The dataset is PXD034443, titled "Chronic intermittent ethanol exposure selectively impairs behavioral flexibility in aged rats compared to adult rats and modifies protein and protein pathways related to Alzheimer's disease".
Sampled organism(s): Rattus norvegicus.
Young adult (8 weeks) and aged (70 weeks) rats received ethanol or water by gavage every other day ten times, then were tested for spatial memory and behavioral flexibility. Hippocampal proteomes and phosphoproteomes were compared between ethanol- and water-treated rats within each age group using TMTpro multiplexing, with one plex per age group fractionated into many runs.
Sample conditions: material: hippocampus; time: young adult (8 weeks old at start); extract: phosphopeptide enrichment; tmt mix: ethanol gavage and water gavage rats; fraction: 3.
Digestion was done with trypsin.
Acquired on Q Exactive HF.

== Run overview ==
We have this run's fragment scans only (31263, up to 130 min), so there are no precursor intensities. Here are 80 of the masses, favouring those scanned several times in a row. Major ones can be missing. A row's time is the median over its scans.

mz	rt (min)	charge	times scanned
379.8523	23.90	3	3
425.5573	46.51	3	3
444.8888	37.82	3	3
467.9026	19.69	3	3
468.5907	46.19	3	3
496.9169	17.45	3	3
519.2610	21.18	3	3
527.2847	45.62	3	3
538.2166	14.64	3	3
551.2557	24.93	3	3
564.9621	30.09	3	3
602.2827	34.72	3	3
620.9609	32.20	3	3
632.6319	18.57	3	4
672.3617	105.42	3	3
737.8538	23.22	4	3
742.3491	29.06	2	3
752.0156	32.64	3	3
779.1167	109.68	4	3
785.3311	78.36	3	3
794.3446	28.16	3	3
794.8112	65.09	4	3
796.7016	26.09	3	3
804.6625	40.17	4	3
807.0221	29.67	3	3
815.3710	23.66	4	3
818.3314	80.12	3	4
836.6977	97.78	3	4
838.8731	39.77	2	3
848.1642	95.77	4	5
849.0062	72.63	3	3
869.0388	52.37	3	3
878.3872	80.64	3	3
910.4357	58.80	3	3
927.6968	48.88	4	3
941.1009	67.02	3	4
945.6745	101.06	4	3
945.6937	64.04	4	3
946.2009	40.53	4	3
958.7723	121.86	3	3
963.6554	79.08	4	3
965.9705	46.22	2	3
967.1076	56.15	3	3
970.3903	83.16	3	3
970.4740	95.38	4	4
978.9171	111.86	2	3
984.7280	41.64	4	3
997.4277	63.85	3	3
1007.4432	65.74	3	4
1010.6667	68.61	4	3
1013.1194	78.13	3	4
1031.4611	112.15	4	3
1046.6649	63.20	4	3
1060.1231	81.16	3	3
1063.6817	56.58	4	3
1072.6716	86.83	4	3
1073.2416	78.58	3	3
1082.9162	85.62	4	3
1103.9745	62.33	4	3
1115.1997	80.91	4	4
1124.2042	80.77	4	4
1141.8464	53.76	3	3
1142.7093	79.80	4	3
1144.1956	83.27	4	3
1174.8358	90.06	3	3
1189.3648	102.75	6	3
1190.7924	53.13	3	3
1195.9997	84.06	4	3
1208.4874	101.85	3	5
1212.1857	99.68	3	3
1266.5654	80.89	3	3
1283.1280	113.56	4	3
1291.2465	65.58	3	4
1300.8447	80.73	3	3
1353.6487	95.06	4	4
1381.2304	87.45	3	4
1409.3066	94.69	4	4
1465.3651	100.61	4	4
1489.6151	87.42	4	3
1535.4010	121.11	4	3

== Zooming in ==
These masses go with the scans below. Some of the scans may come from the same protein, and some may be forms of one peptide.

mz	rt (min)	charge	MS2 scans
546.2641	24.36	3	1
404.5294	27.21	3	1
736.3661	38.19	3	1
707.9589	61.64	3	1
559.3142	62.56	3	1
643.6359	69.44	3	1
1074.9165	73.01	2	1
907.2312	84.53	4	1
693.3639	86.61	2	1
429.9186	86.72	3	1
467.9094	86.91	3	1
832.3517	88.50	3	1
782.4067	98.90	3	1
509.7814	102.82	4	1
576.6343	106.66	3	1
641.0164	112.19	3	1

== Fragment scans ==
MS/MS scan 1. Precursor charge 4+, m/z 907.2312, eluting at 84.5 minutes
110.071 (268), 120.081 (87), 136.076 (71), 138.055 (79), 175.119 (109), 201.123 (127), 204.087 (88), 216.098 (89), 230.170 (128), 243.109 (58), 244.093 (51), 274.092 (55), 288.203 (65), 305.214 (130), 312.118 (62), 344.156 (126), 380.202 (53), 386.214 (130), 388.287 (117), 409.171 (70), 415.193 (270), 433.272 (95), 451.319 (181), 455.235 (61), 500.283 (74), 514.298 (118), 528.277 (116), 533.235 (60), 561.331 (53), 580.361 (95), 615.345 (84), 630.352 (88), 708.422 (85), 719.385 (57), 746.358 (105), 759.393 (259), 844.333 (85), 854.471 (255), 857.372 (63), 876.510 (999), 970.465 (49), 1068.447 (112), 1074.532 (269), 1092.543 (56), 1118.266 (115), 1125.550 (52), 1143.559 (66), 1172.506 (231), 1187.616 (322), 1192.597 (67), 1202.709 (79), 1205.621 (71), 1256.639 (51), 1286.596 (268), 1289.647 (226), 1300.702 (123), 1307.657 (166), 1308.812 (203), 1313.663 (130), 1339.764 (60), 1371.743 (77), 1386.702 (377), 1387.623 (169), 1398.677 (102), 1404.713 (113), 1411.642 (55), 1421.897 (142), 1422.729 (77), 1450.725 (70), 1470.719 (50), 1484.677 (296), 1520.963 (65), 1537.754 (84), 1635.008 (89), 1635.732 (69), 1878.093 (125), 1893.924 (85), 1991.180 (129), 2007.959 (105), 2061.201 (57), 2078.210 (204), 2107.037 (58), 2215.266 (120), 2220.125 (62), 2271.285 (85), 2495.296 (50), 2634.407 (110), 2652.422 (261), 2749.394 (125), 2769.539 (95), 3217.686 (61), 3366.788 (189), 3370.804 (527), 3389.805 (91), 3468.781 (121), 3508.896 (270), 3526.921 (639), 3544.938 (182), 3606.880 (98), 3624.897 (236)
Sequence: (tmtpro)-QQS(ph)EPASELGHSLNENVLK(tmtpro)PAQEK(tmtpro)
Est. probability: 99%
Assignments:
451.319 y1
580.361 y2
708.422 y3
876.510 y5
1308.812 y6
1421.897 y7
1520.963 y8
1635.008 y9
1878.093 y11
1991.180 y12
2078.210 y13
2215.266 y14
2769.539 y20
433.272 b1
561.331 b2
857.372 b4
1411.642 b10
1635.732 b12
630.352 b3-H3PO4
759.393 b4-H3PO4
1143.559 b8-H3PO4
1256.639 b9-H3PO4
1313.663 b10-H3PO4
1450.725 b11-H3PO4
1537.754 b12-H3PO4
1893.924 b15-H3PO4
2007.959 b16-H3PO4
2107.037 b17-H3PO4
2220.125 b18-H3PO4
2652.422 b19-H3PO4
110.071 immonium H
305.214 cleaved tag

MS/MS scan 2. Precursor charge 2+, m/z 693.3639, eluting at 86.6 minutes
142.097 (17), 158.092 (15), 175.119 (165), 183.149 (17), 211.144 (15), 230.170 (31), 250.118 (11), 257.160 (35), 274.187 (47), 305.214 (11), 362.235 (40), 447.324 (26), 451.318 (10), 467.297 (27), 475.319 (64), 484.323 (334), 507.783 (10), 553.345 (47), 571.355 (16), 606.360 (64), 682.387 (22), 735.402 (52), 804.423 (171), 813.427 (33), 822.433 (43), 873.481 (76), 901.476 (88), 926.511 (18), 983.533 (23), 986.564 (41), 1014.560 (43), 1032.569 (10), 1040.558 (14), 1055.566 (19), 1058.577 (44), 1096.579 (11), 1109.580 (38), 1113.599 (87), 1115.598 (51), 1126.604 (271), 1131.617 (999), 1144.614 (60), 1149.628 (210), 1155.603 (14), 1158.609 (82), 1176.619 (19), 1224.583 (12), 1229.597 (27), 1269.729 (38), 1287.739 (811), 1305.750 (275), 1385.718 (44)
Sequence: (tmtpro)-GIMES(ph)PIVR
Est. probability: 99%
Assignments:
175.119 y1
274.187 y2
484.323 y4
362.235 b1
475.319 b2
606.360 b3
735.402 b4
158.092 y1-NH3
257.160 y2-NH3
467.297 y4-NH3
553.345 y5-H3PO4
682.387 y6-H3PO4
813.427 y7-H3PO4
926.511 y8-H3PO4
804.423 b5-H3PO4
901.476 b6-H3PO4
1014.560 b7-H3PO4
447.324 a2
1385.718 precursor
305.214 cleaved tag

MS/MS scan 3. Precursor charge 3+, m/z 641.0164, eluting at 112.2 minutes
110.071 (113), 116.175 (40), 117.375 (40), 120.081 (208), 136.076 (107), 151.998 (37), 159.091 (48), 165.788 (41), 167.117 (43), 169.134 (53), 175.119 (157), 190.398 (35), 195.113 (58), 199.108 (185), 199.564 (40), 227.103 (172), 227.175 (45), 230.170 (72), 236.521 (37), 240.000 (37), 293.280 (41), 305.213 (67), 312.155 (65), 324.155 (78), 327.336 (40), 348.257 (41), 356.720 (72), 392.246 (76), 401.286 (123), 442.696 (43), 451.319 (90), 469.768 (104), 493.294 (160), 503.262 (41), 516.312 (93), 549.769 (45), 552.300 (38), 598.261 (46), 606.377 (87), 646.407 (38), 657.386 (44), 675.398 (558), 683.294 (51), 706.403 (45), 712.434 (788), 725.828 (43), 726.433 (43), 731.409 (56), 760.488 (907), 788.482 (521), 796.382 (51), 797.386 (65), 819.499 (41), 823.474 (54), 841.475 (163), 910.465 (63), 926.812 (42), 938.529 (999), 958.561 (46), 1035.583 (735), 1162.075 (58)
Sequence: (tmtpro)-STLS(ph)LPPEPVDIIR
Est. probability: 99%
Assignments:
175.119 y1
401.286 y3
516.312 y4
712.434 y6
356.720 y6++
841.475 y7
938.529 y8
469.768 y8++
1035.583 y9
392.246 b1
493.294 b2
606.377 b3
675.398 b4-H3PO4
788.482 b5-H3PO4
167.117 internal-PP-CO
195.113 internal-PP
199.108 internal-PE-CO
227.103 internal-PE
227.175 internal-II
312.155 internal-PVD
324.155 internal-PPE
305.213 cleaved tag

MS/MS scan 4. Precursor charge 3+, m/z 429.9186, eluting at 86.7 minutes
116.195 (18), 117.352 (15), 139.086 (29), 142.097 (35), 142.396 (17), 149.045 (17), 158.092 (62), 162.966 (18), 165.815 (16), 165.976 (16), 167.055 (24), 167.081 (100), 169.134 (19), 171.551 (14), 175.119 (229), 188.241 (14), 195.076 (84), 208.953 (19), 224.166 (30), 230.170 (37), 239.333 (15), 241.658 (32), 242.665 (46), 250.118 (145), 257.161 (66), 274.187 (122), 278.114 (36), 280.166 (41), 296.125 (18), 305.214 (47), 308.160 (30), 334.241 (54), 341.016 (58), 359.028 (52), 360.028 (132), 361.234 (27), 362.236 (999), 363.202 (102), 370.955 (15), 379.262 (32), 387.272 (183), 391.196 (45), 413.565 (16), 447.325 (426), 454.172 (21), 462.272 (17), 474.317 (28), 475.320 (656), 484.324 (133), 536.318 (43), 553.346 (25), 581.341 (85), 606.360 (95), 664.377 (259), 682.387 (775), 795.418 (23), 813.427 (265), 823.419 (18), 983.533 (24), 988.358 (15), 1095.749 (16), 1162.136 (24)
Against scan 2, the neutral mass is about 97.98 Da lighter. Recurring here: that scan's b1, b2, b3, y1, y2 and y4.
Sequence: (tmtpro)-GIMES(-h2o)PIVR
Est. probability: 90%
Assignments:
175.119 y1
274.187 y2
387.272 y3
484.324 y4
242.665 y4++
553.346 y5
682.387 y6
813.427 y7
362.236 b1
475.320 b2
606.360 b3
158.092 y1-NH3
257.161 y2-NH3
536.318 y5-NH3
664.377 y6-H2O
795.418 y7-H2O
334.241 a1
447.325 a2
139.086 internal-S(-h2o)P-CO
167.081 internal-S(-h2o)P
278.114 internal-ES(-h2o)P-H2O
280.166 internal-S(-h2o)PI
296.125 internal-ES(-h2o)P
305.214 cleaved tag

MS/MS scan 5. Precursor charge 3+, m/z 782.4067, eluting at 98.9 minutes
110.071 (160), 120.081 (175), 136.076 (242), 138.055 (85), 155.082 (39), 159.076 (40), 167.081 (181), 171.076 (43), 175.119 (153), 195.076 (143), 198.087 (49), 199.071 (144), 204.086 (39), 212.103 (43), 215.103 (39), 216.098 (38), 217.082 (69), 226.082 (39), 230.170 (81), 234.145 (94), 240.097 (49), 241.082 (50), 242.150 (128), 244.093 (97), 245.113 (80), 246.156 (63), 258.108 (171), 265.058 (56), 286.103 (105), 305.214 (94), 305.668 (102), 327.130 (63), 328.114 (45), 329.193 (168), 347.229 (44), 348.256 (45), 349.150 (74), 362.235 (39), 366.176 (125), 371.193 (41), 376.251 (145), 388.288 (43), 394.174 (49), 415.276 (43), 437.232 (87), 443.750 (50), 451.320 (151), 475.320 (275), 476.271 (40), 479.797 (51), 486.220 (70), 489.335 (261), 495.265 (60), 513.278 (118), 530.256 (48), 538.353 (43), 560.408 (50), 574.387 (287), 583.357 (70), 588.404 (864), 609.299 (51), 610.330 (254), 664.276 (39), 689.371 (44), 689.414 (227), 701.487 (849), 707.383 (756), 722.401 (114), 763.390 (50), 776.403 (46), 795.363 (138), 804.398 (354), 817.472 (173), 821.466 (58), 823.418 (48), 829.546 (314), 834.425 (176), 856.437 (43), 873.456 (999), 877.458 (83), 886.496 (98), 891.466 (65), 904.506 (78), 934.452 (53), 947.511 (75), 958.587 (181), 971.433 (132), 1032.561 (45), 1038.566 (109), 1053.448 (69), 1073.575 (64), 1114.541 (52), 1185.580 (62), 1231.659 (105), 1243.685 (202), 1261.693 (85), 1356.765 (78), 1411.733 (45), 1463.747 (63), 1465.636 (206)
Sequence: (tmtpro)-ALVIQESESLPS(ph)PPPSPGR
Est. probability: 99%
Assignments:
175.119 y1
329.193 y3
513.278 y5
610.330 y6
305.668 y6++
707.383 y7
971.433 y9
486.220 y9++
376.251 b1
489.335 b2
588.404 b3
701.487 b4
829.546 b5
958.587 b6
1261.693 b9
495.265 y5-H2O
689.371 y7-H2O
873.456 y9-H3PO4
437.232 y9-H3PO4++
1073.575 y11-H3PO4
1243.685 b9-H2O
1356.765 b10-H2O
348.256 a1
560.408 a3
776.403 precursor-H2O+++
155.082 internal-PG
199.071 internal-ES-H2O
217.082 internal-ES
240.097 internal-QE-H2O
242.150 internal-IQ
258.108 internal-QE
265.058 internal-PS(ph)
371.193 internal-IQE
305.214 cleaved tag

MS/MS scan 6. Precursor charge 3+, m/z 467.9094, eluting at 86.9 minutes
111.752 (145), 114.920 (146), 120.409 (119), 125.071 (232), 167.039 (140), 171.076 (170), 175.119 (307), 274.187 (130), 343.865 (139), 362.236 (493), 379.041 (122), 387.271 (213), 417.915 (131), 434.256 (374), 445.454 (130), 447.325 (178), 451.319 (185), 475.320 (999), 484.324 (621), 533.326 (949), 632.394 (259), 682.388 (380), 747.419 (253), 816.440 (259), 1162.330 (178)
Against scan 2, this peptide measures about 15.99 Da heavier. The peaks in common include scan 2's b1, b2, y1, y2 and y4.
Sequence: (tmtpro)-GIM(ox)ES(ph)PIVR
Est. probability: 99%
Assignments:
175.119 y1
274.187 y2
387.271 y3
484.324 y4
362.236 b1
475.320 b2
682.388 y6-H3PO4
447.325 a2

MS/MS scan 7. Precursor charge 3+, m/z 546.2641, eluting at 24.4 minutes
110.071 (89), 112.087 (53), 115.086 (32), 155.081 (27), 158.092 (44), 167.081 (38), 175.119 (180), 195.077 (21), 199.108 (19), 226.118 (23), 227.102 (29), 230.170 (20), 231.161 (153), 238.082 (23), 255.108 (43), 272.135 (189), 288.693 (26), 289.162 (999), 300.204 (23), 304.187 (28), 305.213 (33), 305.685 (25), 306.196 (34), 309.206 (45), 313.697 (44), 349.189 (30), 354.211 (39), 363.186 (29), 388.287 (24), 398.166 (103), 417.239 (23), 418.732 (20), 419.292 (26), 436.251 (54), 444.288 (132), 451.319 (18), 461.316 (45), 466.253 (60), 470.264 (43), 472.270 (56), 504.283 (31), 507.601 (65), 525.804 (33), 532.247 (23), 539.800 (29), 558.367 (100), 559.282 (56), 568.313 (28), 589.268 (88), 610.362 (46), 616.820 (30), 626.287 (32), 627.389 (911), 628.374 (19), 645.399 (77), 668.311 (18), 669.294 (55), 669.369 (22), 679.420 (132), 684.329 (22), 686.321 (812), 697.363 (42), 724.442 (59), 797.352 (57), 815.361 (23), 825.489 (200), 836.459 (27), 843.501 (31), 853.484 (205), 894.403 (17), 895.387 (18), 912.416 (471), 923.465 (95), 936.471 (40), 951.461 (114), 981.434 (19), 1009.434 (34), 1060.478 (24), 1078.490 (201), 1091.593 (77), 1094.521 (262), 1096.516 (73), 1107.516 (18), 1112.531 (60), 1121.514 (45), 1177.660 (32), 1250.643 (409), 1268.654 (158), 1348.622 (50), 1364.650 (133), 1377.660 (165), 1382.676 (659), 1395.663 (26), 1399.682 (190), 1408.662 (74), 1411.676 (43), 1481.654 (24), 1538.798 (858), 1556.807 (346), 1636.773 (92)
Sequence: (tmtpro)-RPS(ph)PEPGAGDNR
Est. probability: 99%
Assignments:
175.119 y1
289.162 y2
532.247 y5
589.268 y6
686.321 y7
815.361 y8
912.416 y9
461.316 b1
231.161 b1++
558.367 b2
363.186 b3++
951.461 b5
1348.622 b10
158.092 y1-NH3
272.135 y2-NH3
668.311 y7-H2O
669.294 y7-NH3
797.352 y8-H2O
894.403 y9-H2O
895.387 y9-NH3
981.434 y10-H3PO4
1078.490 y11-H3PO4
627.389 b3-H3PO4
724.442 b4-H3PO4
853.484 b5-H3PO4
504.283 b7-H3PO4++
539.800 b8-H3PO4++
568.313 b9-H3PO4++
1250.643 b10-H3PO4
923.465 a5
1636.773 precursor
155.081 internal-PG
199.108 internal-PE-CO
226.118 internal-PGA
227.102 internal-PE
398.166 internal-PGAGD
112.087 immonium R-NH3
305.213 cleaved tag

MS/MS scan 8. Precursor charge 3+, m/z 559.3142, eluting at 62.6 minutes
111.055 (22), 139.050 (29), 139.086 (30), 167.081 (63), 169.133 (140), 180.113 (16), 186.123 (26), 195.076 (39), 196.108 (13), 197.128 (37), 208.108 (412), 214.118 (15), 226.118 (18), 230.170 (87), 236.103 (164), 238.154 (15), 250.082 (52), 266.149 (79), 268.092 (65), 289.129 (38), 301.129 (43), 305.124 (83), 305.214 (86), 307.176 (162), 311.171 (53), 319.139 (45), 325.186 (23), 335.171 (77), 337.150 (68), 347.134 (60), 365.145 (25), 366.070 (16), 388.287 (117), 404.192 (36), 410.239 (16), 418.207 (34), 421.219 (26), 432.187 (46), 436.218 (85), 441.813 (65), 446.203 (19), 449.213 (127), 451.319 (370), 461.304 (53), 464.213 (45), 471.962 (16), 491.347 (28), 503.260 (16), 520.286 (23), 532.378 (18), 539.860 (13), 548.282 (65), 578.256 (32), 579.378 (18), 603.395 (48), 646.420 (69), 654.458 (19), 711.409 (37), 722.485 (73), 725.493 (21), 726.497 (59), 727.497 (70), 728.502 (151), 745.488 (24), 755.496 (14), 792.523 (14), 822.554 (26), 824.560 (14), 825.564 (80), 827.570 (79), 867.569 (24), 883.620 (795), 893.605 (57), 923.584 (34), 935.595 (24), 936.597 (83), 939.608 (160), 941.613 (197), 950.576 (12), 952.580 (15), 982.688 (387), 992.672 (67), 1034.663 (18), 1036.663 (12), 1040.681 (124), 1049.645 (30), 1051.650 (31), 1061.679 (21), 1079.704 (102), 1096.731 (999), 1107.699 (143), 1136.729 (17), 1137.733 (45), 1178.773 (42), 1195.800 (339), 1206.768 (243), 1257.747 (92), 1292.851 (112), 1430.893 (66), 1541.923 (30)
Sequence: (ac)-SSS(ph)PVNVK(tmtpro)K(tmtpro)
Est. probability: 45%
Alternative assignments: (ac)-S(ph)SSPVNVK(tmtpro)K(tmtpro) 35%; (ac)-SS(ph)SPVNVK(tmtpro)K(tmtpro) 20%
Assignments (first sequence):
451.319 y1
883.620 y2
982.688 y3
1096.731 y4
1195.800 y5
1292.851 y6
1079.704 y4-NH3
1178.773 y5-NH3
366.070 b3-H2O
311.171 internal-PVN
410.239 internal-PVNV
646.420 internal-NVK(tmtpro)
745.488 internal-VNVK(tmtpro)
305.214 cleaved tag

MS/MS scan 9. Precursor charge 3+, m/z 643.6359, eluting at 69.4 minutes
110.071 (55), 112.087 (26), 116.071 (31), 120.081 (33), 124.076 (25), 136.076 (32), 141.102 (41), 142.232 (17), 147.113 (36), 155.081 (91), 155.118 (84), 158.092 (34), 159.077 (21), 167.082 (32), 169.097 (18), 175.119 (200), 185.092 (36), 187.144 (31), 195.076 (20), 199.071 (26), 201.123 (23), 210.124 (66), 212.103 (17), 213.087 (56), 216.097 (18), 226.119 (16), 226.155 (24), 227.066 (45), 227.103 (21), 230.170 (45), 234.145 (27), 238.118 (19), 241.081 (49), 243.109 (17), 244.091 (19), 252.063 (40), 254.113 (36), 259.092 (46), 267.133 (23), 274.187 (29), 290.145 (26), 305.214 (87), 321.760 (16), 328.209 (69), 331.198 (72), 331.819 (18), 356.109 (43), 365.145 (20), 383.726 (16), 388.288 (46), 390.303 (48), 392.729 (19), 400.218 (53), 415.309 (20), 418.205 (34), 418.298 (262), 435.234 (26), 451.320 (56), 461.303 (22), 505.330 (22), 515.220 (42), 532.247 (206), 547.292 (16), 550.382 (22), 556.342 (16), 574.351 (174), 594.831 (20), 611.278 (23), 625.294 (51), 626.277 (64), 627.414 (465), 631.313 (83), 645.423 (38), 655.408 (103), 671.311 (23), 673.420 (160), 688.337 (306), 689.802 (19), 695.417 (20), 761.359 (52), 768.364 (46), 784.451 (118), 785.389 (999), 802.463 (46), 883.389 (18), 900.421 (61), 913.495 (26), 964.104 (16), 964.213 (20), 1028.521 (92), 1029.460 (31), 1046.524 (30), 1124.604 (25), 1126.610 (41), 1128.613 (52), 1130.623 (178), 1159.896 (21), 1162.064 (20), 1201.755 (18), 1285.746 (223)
Sequence: (tmtpro)-LSS(ph)VEEDPGVNQDR
Est. probability: 98%
Assignments:
175.119 y1
290.145 y2
418.205 y3
532.247 y4
631.313 y5
688.337 y6
785.389 y7
900.421 y8
1029.460 y9
418.298 b1
505.330 b2
158.092 y1-NH3
515.220 y4-NH3
671.311 y6-NH3
768.364 y7-NH3
883.389 y8-NH3
574.351 b3-H3PO4
673.420 b4-H3PO4
802.463 b5-H3PO4
1046.524 b7-H3PO4
390.303 a1
155.081 internal-PG
185.092 internal-DP-CO
213.087 internal-DP
216.097 internal-QD-CO
241.081 internal-EE-H2O
243.109 internal-NQ
244.091 internal-QD
259.092 internal-EE
611.278 internal-PGVNQD
112.087 immonium R-NH3
305.214 cleaved tag

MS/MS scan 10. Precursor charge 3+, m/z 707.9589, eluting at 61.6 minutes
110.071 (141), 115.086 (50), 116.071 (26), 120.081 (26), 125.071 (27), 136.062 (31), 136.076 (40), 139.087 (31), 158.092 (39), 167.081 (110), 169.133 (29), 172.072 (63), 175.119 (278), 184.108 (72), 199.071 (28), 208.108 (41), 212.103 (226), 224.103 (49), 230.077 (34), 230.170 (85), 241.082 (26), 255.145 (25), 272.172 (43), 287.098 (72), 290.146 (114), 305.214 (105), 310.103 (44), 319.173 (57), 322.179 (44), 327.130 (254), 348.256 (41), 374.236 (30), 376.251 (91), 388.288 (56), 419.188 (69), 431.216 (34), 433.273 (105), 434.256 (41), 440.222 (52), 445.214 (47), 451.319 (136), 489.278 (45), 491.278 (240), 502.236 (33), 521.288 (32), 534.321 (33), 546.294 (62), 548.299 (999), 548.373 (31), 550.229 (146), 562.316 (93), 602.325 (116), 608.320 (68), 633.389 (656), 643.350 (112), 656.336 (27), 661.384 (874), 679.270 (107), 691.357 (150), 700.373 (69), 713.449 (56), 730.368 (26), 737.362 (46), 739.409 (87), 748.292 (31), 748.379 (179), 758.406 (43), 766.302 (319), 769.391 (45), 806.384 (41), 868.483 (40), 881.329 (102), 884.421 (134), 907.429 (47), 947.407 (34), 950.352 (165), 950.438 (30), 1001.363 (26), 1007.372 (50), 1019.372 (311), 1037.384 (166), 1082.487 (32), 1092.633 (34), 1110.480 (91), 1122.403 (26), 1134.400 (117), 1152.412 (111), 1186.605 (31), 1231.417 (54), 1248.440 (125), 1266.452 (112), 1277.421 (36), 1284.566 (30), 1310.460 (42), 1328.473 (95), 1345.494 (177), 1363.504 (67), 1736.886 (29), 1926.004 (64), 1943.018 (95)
Sequence: (tmtpro)-ADGIPNDSS(ph)DSEMEDR
Est. probability: 85%
Alternative assignments: (tmtpro)-ADGIPNDS(ph)SDSEMEDR 10%
Assignments (first sequence):
175.119 y1
290.146 y2
419.188 y3
550.229 y4
679.270 y5
766.302 y6
881.329 y7
376.251 b1
491.278 b2
548.299 b3
661.384 b4
158.092 y1-NH3
748.292 y6-H2O
950.352 y8-H3PO4
1037.384 y9-H3PO4
1152.412 y10-H3PO4
1266.452 y11-H3PO4
1363.504 y12-H3PO4
348.256 a1
633.389 a4
184.108 internal-PN-CO
212.103 internal-PN
230.077 internal-ND
327.130 internal-PND
305.214 cleaved tag

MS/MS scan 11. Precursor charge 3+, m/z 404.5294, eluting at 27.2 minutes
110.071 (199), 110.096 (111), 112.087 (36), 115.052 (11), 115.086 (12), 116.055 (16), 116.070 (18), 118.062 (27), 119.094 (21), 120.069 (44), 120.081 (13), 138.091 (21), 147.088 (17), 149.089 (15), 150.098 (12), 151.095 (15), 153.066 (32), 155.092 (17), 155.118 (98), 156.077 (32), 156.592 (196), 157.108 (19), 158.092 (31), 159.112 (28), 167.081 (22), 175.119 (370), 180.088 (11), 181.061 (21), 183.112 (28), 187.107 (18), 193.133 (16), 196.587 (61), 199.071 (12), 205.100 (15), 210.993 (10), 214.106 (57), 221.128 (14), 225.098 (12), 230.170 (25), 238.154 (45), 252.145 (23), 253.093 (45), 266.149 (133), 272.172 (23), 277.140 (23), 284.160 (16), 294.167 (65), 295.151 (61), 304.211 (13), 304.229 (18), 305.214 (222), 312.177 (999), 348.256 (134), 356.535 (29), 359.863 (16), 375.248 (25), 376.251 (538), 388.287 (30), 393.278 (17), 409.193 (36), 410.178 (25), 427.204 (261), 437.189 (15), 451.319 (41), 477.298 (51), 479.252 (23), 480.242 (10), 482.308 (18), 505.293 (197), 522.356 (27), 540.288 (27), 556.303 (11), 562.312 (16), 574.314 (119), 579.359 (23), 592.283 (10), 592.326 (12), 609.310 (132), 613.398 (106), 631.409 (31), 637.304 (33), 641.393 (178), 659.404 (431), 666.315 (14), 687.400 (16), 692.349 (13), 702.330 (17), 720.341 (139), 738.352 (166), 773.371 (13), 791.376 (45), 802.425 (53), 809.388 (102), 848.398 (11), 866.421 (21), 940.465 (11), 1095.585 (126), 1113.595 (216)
Sequence: (tmtpro)-AES(ph)LDHR
Est. probability: 99%
Assignments:
175.119 y1
312.177 y2
156.592 y2++
427.204 y3
214.106 y3++
540.288 y4
376.251 b1
505.293 b2
157.108 y1-H2O
158.092 y1-NH3
294.167 y2-H2O
295.151 y2-NH3
409.193 y3-H2O
410.178 y3-NH3
205.100 y3-H2O++
609.310 y5-H3PO4
738.352 y6-H3PO4
574.314 b3-H3PO4
687.400 b4-H3PO4
802.425 b5-H3PO4
348.256 a1
477.298 a2
225.098 internal-DH-CO
253.093 internal-DH
110.071 immonium H
112.087 immonium R-NH3
305.214 cleaved tag

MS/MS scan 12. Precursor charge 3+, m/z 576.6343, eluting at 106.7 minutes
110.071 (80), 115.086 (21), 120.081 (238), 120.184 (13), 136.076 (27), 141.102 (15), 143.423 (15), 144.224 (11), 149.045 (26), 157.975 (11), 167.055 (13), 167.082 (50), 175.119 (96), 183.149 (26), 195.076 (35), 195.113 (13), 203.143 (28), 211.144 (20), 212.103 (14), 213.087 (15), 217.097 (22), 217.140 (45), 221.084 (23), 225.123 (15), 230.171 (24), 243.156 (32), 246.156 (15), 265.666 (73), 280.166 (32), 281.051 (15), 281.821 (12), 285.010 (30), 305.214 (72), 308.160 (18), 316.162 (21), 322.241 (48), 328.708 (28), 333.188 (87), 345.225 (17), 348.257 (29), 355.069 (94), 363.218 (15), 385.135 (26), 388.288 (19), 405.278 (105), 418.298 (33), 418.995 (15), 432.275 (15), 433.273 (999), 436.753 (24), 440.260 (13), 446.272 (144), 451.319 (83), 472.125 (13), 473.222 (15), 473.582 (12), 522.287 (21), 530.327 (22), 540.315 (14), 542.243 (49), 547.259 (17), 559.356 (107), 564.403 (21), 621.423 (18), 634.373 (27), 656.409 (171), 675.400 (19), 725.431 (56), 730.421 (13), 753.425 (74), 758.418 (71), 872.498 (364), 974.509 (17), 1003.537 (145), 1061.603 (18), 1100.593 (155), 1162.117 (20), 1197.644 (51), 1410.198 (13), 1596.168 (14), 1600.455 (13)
Sequence: (tmtpro)-QPPMFS(ph)PLISAR
Est. probability: 99%
Assignments:
175.119 y1
246.156 y2
333.188 y3
446.272 y4
559.356 y5
656.409 y6
328.708 y6++
433.273 b1
530.327 b2
758.418 b4
316.162 y3-NH3
725.431 y7-H3PO4
363.218 y7-H3PO4++
872.498 y8-H3PO4
436.753 y8-H3PO4++
1003.537 y9-H3PO4
1100.593 y10-H3PO4
1197.644 y11-H3PO4
974.509 b6-H3PO4
405.278 a1
730.421 a4
183.149 internal-PL-CO
195.113 internal-PP
211.144 internal-PL
473.222 internal-PPMF
120.081 immonium F
305.214 cleaved tag

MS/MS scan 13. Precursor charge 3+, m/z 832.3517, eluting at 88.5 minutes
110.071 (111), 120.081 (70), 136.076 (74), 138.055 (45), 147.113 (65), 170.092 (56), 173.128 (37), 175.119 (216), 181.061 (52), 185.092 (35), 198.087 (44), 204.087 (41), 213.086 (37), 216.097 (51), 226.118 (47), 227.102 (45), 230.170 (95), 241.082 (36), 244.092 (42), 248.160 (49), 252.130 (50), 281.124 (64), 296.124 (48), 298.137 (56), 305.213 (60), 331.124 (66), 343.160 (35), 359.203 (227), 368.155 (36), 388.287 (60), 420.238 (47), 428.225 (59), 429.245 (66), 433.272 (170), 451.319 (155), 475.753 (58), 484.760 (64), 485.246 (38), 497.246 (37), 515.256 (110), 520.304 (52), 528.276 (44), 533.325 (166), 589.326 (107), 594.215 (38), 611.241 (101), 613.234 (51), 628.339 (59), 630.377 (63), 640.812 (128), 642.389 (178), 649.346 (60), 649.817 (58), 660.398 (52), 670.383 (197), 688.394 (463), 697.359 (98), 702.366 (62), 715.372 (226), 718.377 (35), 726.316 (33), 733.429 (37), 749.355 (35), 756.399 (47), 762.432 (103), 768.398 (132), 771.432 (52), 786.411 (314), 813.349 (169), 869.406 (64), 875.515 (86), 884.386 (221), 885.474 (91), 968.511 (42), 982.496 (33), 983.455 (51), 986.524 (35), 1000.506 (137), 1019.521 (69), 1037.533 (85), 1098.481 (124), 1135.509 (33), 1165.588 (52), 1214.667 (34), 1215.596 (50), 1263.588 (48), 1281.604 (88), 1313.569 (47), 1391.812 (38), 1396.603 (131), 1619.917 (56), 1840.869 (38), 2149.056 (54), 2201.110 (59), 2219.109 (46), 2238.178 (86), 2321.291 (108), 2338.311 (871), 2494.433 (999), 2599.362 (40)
Sequence: (tmtpro)-QSS(ph)VT(ph)SQSQDVASLSS(ph)PSR
Est. probability: 60%
Alternative assignments: (tmtpro)-QSS(ph)VTS(ph)QSQDVASLSS(ph)PSR 35%
Assignments (first sequence):
175.119 y1
359.203 y3
613.234 y5
726.316 y6
813.349 y7
884.386 y8
983.455 y9
1098.481 y10
1313.569 y12
433.272 b1
520.304 b2
428.225 y4-H3PO4
515.256 y5-H3PO4
628.339 y6-H3PO4
715.372 y7-H3PO4
786.411 y8-H3PO4
885.474 y9-H3PO4
1000.506 y10-H3PO4
1215.596 y12-H3PO4
589.326 b3-H3PO4
688.394 b4-H3PO4
869.406 b5-H3PO4
331.124 internal-SQD
343.160 internal-QDV
305.213 cleaved tag

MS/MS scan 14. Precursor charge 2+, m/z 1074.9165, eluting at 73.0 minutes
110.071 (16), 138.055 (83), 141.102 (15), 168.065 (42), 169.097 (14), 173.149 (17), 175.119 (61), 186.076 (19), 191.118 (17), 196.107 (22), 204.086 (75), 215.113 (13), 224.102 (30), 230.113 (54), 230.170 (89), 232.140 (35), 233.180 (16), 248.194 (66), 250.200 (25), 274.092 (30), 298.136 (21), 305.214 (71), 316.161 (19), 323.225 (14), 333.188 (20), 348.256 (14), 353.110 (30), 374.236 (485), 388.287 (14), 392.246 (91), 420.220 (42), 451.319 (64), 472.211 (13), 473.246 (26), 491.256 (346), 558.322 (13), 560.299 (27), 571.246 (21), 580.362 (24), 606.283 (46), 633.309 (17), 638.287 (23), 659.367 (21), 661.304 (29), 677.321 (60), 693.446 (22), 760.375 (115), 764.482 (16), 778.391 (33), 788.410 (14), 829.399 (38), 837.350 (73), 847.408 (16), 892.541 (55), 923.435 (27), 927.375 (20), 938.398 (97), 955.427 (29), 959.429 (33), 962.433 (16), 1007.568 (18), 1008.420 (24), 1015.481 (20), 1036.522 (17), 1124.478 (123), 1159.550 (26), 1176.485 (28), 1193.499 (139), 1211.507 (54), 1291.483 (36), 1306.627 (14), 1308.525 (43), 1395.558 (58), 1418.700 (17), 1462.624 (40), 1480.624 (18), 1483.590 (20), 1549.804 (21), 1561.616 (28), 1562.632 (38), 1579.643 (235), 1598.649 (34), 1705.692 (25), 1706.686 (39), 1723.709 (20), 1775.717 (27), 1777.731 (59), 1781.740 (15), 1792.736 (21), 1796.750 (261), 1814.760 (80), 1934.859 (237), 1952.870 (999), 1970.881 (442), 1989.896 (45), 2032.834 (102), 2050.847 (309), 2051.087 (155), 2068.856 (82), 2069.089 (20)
Sequence: (tmtpro)-S(ph)PSSDS(ph)WTC(cam)ADASTGR
Est. probability: 98%
Assignments:
175.119 y1
232.140 y2
333.188 y3
420.220 y4
491.256 y5
606.283 y6
677.321 y7
837.350 y8
938.398 y9
1124.478 y10
1291.483 y11
472.211 b1
215.113 y2-NH3
316.161 y3-NH3
473.246 y5-H2O
1193.499 y11-H3PO4
1308.525 y12-H3PO4
1395.558 y13-H3PO4
1579.643 y15-H3PO4
558.322 b3-H3PO4
638.287 b3-H2O
760.375 b5-H3PO4
927.375 b6-H3PO4
305.214 cleaved tag

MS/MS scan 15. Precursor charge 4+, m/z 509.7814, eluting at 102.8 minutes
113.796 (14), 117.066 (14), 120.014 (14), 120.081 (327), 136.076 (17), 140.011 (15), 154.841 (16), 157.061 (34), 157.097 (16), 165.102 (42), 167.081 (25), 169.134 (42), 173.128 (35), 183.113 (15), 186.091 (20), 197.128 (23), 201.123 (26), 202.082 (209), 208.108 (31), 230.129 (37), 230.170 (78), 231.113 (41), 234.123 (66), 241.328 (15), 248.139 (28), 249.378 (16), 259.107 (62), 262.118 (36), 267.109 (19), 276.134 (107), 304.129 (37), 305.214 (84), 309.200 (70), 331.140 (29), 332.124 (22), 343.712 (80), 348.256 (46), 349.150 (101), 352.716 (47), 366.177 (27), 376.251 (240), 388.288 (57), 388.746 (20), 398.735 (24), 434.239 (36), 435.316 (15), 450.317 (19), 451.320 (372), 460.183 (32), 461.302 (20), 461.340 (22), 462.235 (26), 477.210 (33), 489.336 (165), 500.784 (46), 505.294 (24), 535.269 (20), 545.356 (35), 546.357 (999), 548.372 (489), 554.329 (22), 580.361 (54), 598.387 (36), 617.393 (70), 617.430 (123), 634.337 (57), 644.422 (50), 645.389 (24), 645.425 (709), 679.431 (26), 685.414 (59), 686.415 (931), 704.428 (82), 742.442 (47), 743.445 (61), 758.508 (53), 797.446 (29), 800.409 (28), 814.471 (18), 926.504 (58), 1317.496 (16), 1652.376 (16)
Sequence: (tmtpro)-ALGVISNFQSS(ph)PK(tmtpro)
Est. probability: 98%
Assignments:
451.320 y1
548.372 y2
376.251 b1
489.336 b2
546.357 b3
645.425 b4
758.508 b5
617.393 y3-H3PO4
309.200 y3-H3PO4++
704.428 y4-H3PO4
352.716 y4-H3PO4++
348.256 a1
461.340 a2
617.430 a4
157.097 internal-GV
173.128 internal-IS-CO
183.113 internal-IS-H2O
201.123 internal-IS
202.082 internal-SN
234.123 internal-NF-CO
248.139 internal-FQ-CO
262.118 internal-NF
276.134 internal-FQ
331.140 internal-SNF-H2O
349.150 internal-SNF
462.235 internal-ISNF
477.210 internal-SNFQ
120.081 immonium F
305.214 cleaved tag

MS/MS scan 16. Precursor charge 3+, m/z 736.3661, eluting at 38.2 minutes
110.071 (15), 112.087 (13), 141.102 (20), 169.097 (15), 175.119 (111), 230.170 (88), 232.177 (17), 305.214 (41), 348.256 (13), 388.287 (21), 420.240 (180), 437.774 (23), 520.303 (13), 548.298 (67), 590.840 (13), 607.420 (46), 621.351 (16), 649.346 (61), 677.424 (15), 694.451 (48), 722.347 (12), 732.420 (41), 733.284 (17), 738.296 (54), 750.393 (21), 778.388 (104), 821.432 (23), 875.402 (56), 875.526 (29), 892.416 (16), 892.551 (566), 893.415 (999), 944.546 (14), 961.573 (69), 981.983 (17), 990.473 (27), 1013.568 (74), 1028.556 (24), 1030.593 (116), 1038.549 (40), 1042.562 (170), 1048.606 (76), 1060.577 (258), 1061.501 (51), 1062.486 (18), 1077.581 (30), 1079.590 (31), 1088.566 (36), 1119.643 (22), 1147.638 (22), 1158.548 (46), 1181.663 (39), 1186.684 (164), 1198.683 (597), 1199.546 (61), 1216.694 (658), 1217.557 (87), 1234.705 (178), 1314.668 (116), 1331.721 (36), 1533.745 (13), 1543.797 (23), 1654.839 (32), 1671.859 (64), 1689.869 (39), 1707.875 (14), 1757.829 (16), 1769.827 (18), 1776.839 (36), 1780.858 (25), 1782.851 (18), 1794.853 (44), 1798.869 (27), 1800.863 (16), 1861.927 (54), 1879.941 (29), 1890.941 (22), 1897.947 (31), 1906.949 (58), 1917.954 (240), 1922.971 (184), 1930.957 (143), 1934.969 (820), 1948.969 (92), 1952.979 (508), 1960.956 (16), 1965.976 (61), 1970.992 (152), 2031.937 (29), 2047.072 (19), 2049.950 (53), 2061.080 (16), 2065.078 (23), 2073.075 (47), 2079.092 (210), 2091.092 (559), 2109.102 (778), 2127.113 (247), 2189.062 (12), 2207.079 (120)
Sequence: (tmtpro)-DQTEDPASS(ph)PTSK(tmtpro)R
Est. probability: 95%
Assignments:
175.119 y1
607.420 y2
694.451 y3
892.551 y5
1314.668 y9
420.240 b1
548.298 b2
649.346 b3
778.388 b4
893.415 b5
990.473 b6
1061.501 b7
677.424 y3-NH3
875.526 y5-NH3
437.774 y5-H2O++
961.573 y6-H3PO4
1048.606 y7-H3PO4
1119.643 y8-H3PO4
1216.694 y9-H3PO4
1331.721 y10-H3PO4
1689.869 y13-H3PO4
1769.827 y13-H2O
875.402 b5-H2O
1217.557 b9-H3PO4
520.303 a2
621.351 a3
750.393 a4
2207.079 precursor
141.102 internal-PA-CO
169.097 internal-PA
112.087 immonium R-NH3
305.214 cleaved tag

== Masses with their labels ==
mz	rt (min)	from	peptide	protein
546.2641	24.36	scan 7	(tmtpro)-RPS(ph)PEPGAGDNR	Cacna1h
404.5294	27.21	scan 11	(tmtpro)-AES(ph)LDHR	Cacna1h
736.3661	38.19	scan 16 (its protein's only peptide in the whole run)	(tmtpro)-DQTEDPASS(ph)PTSK(tmtpro)R	Tmem132e (rests on one peptide)
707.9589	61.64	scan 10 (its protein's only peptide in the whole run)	(tmtpro)-ADGIPNDSS(ph)DSEMEDR (site uncertain)	Ythdc2 (rests on one peptide)
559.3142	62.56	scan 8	(ac)-SSS(ph)PVNVK(tmtpro)K(tmtpro) (site uncertain)	Hnrnpu
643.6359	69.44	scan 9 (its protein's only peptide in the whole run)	(tmtpro)-LSS(ph)VEEDPGVNQDR	Hmgcr (rests on one peptide)
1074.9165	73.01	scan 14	(tmtpro)-S(ph)PSSDS(ph)WTC(cam)ADASTGR	Arfgap1
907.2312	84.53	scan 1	(tmtpro)-QQS(ph)EPASELGHSLNENVLK(tmtpro)PAQEK(tmtpro)	Arfgap1
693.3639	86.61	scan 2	(tmtpro)-GIMES(ph)PIVR	Mpp2
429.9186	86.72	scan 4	(tmtpro)-GIMES(-h2o)PIVR	Mpp2
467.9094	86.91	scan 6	(tmtpro)-GIM(ox)ES(ph)PIVR	Mpp2
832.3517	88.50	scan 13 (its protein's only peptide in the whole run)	(tmtpro)-QSS(ph)VT(ph)SQSQDVASLSS(ph)PSR (site uncertain)	Atp2b2 (rests on one peptide)
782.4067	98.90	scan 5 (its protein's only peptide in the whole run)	(tmtpro)-ALVIQESESLPS(ph)PPPSPGR	Ehmt2 (rests on one peptide)
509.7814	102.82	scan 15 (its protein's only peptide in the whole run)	(tmtpro)-ALGVISNFQSS(ph)PK(tmtpro)	Tmcc1 (rests on one peptide)
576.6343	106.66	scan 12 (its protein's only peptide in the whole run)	(tmtpro)-QPPMFS(ph)PLISAR	Itsn2 (rests on one peptide)
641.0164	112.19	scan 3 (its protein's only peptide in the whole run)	(tmtpro)-STLS(ph)LPPEPVDIIR	Kcnb2 (rests on one peptide)

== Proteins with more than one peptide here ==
- Scans 1 and 14: 2 peptides of ADP-ribosylation factor GTPase-activating protein 1 (Arfgap1, Q3S4A4). These scans cover residues 245-268 and 352-367 of its 425 residues.
- Scans 7 and 11: 2 peptides of Voltage-dependent T-type calcium channel subunit alpha-1H (Cacna1h, Q9EQ60). These scans cover residues 539-550 and 1201-1207 of its 2359 residues.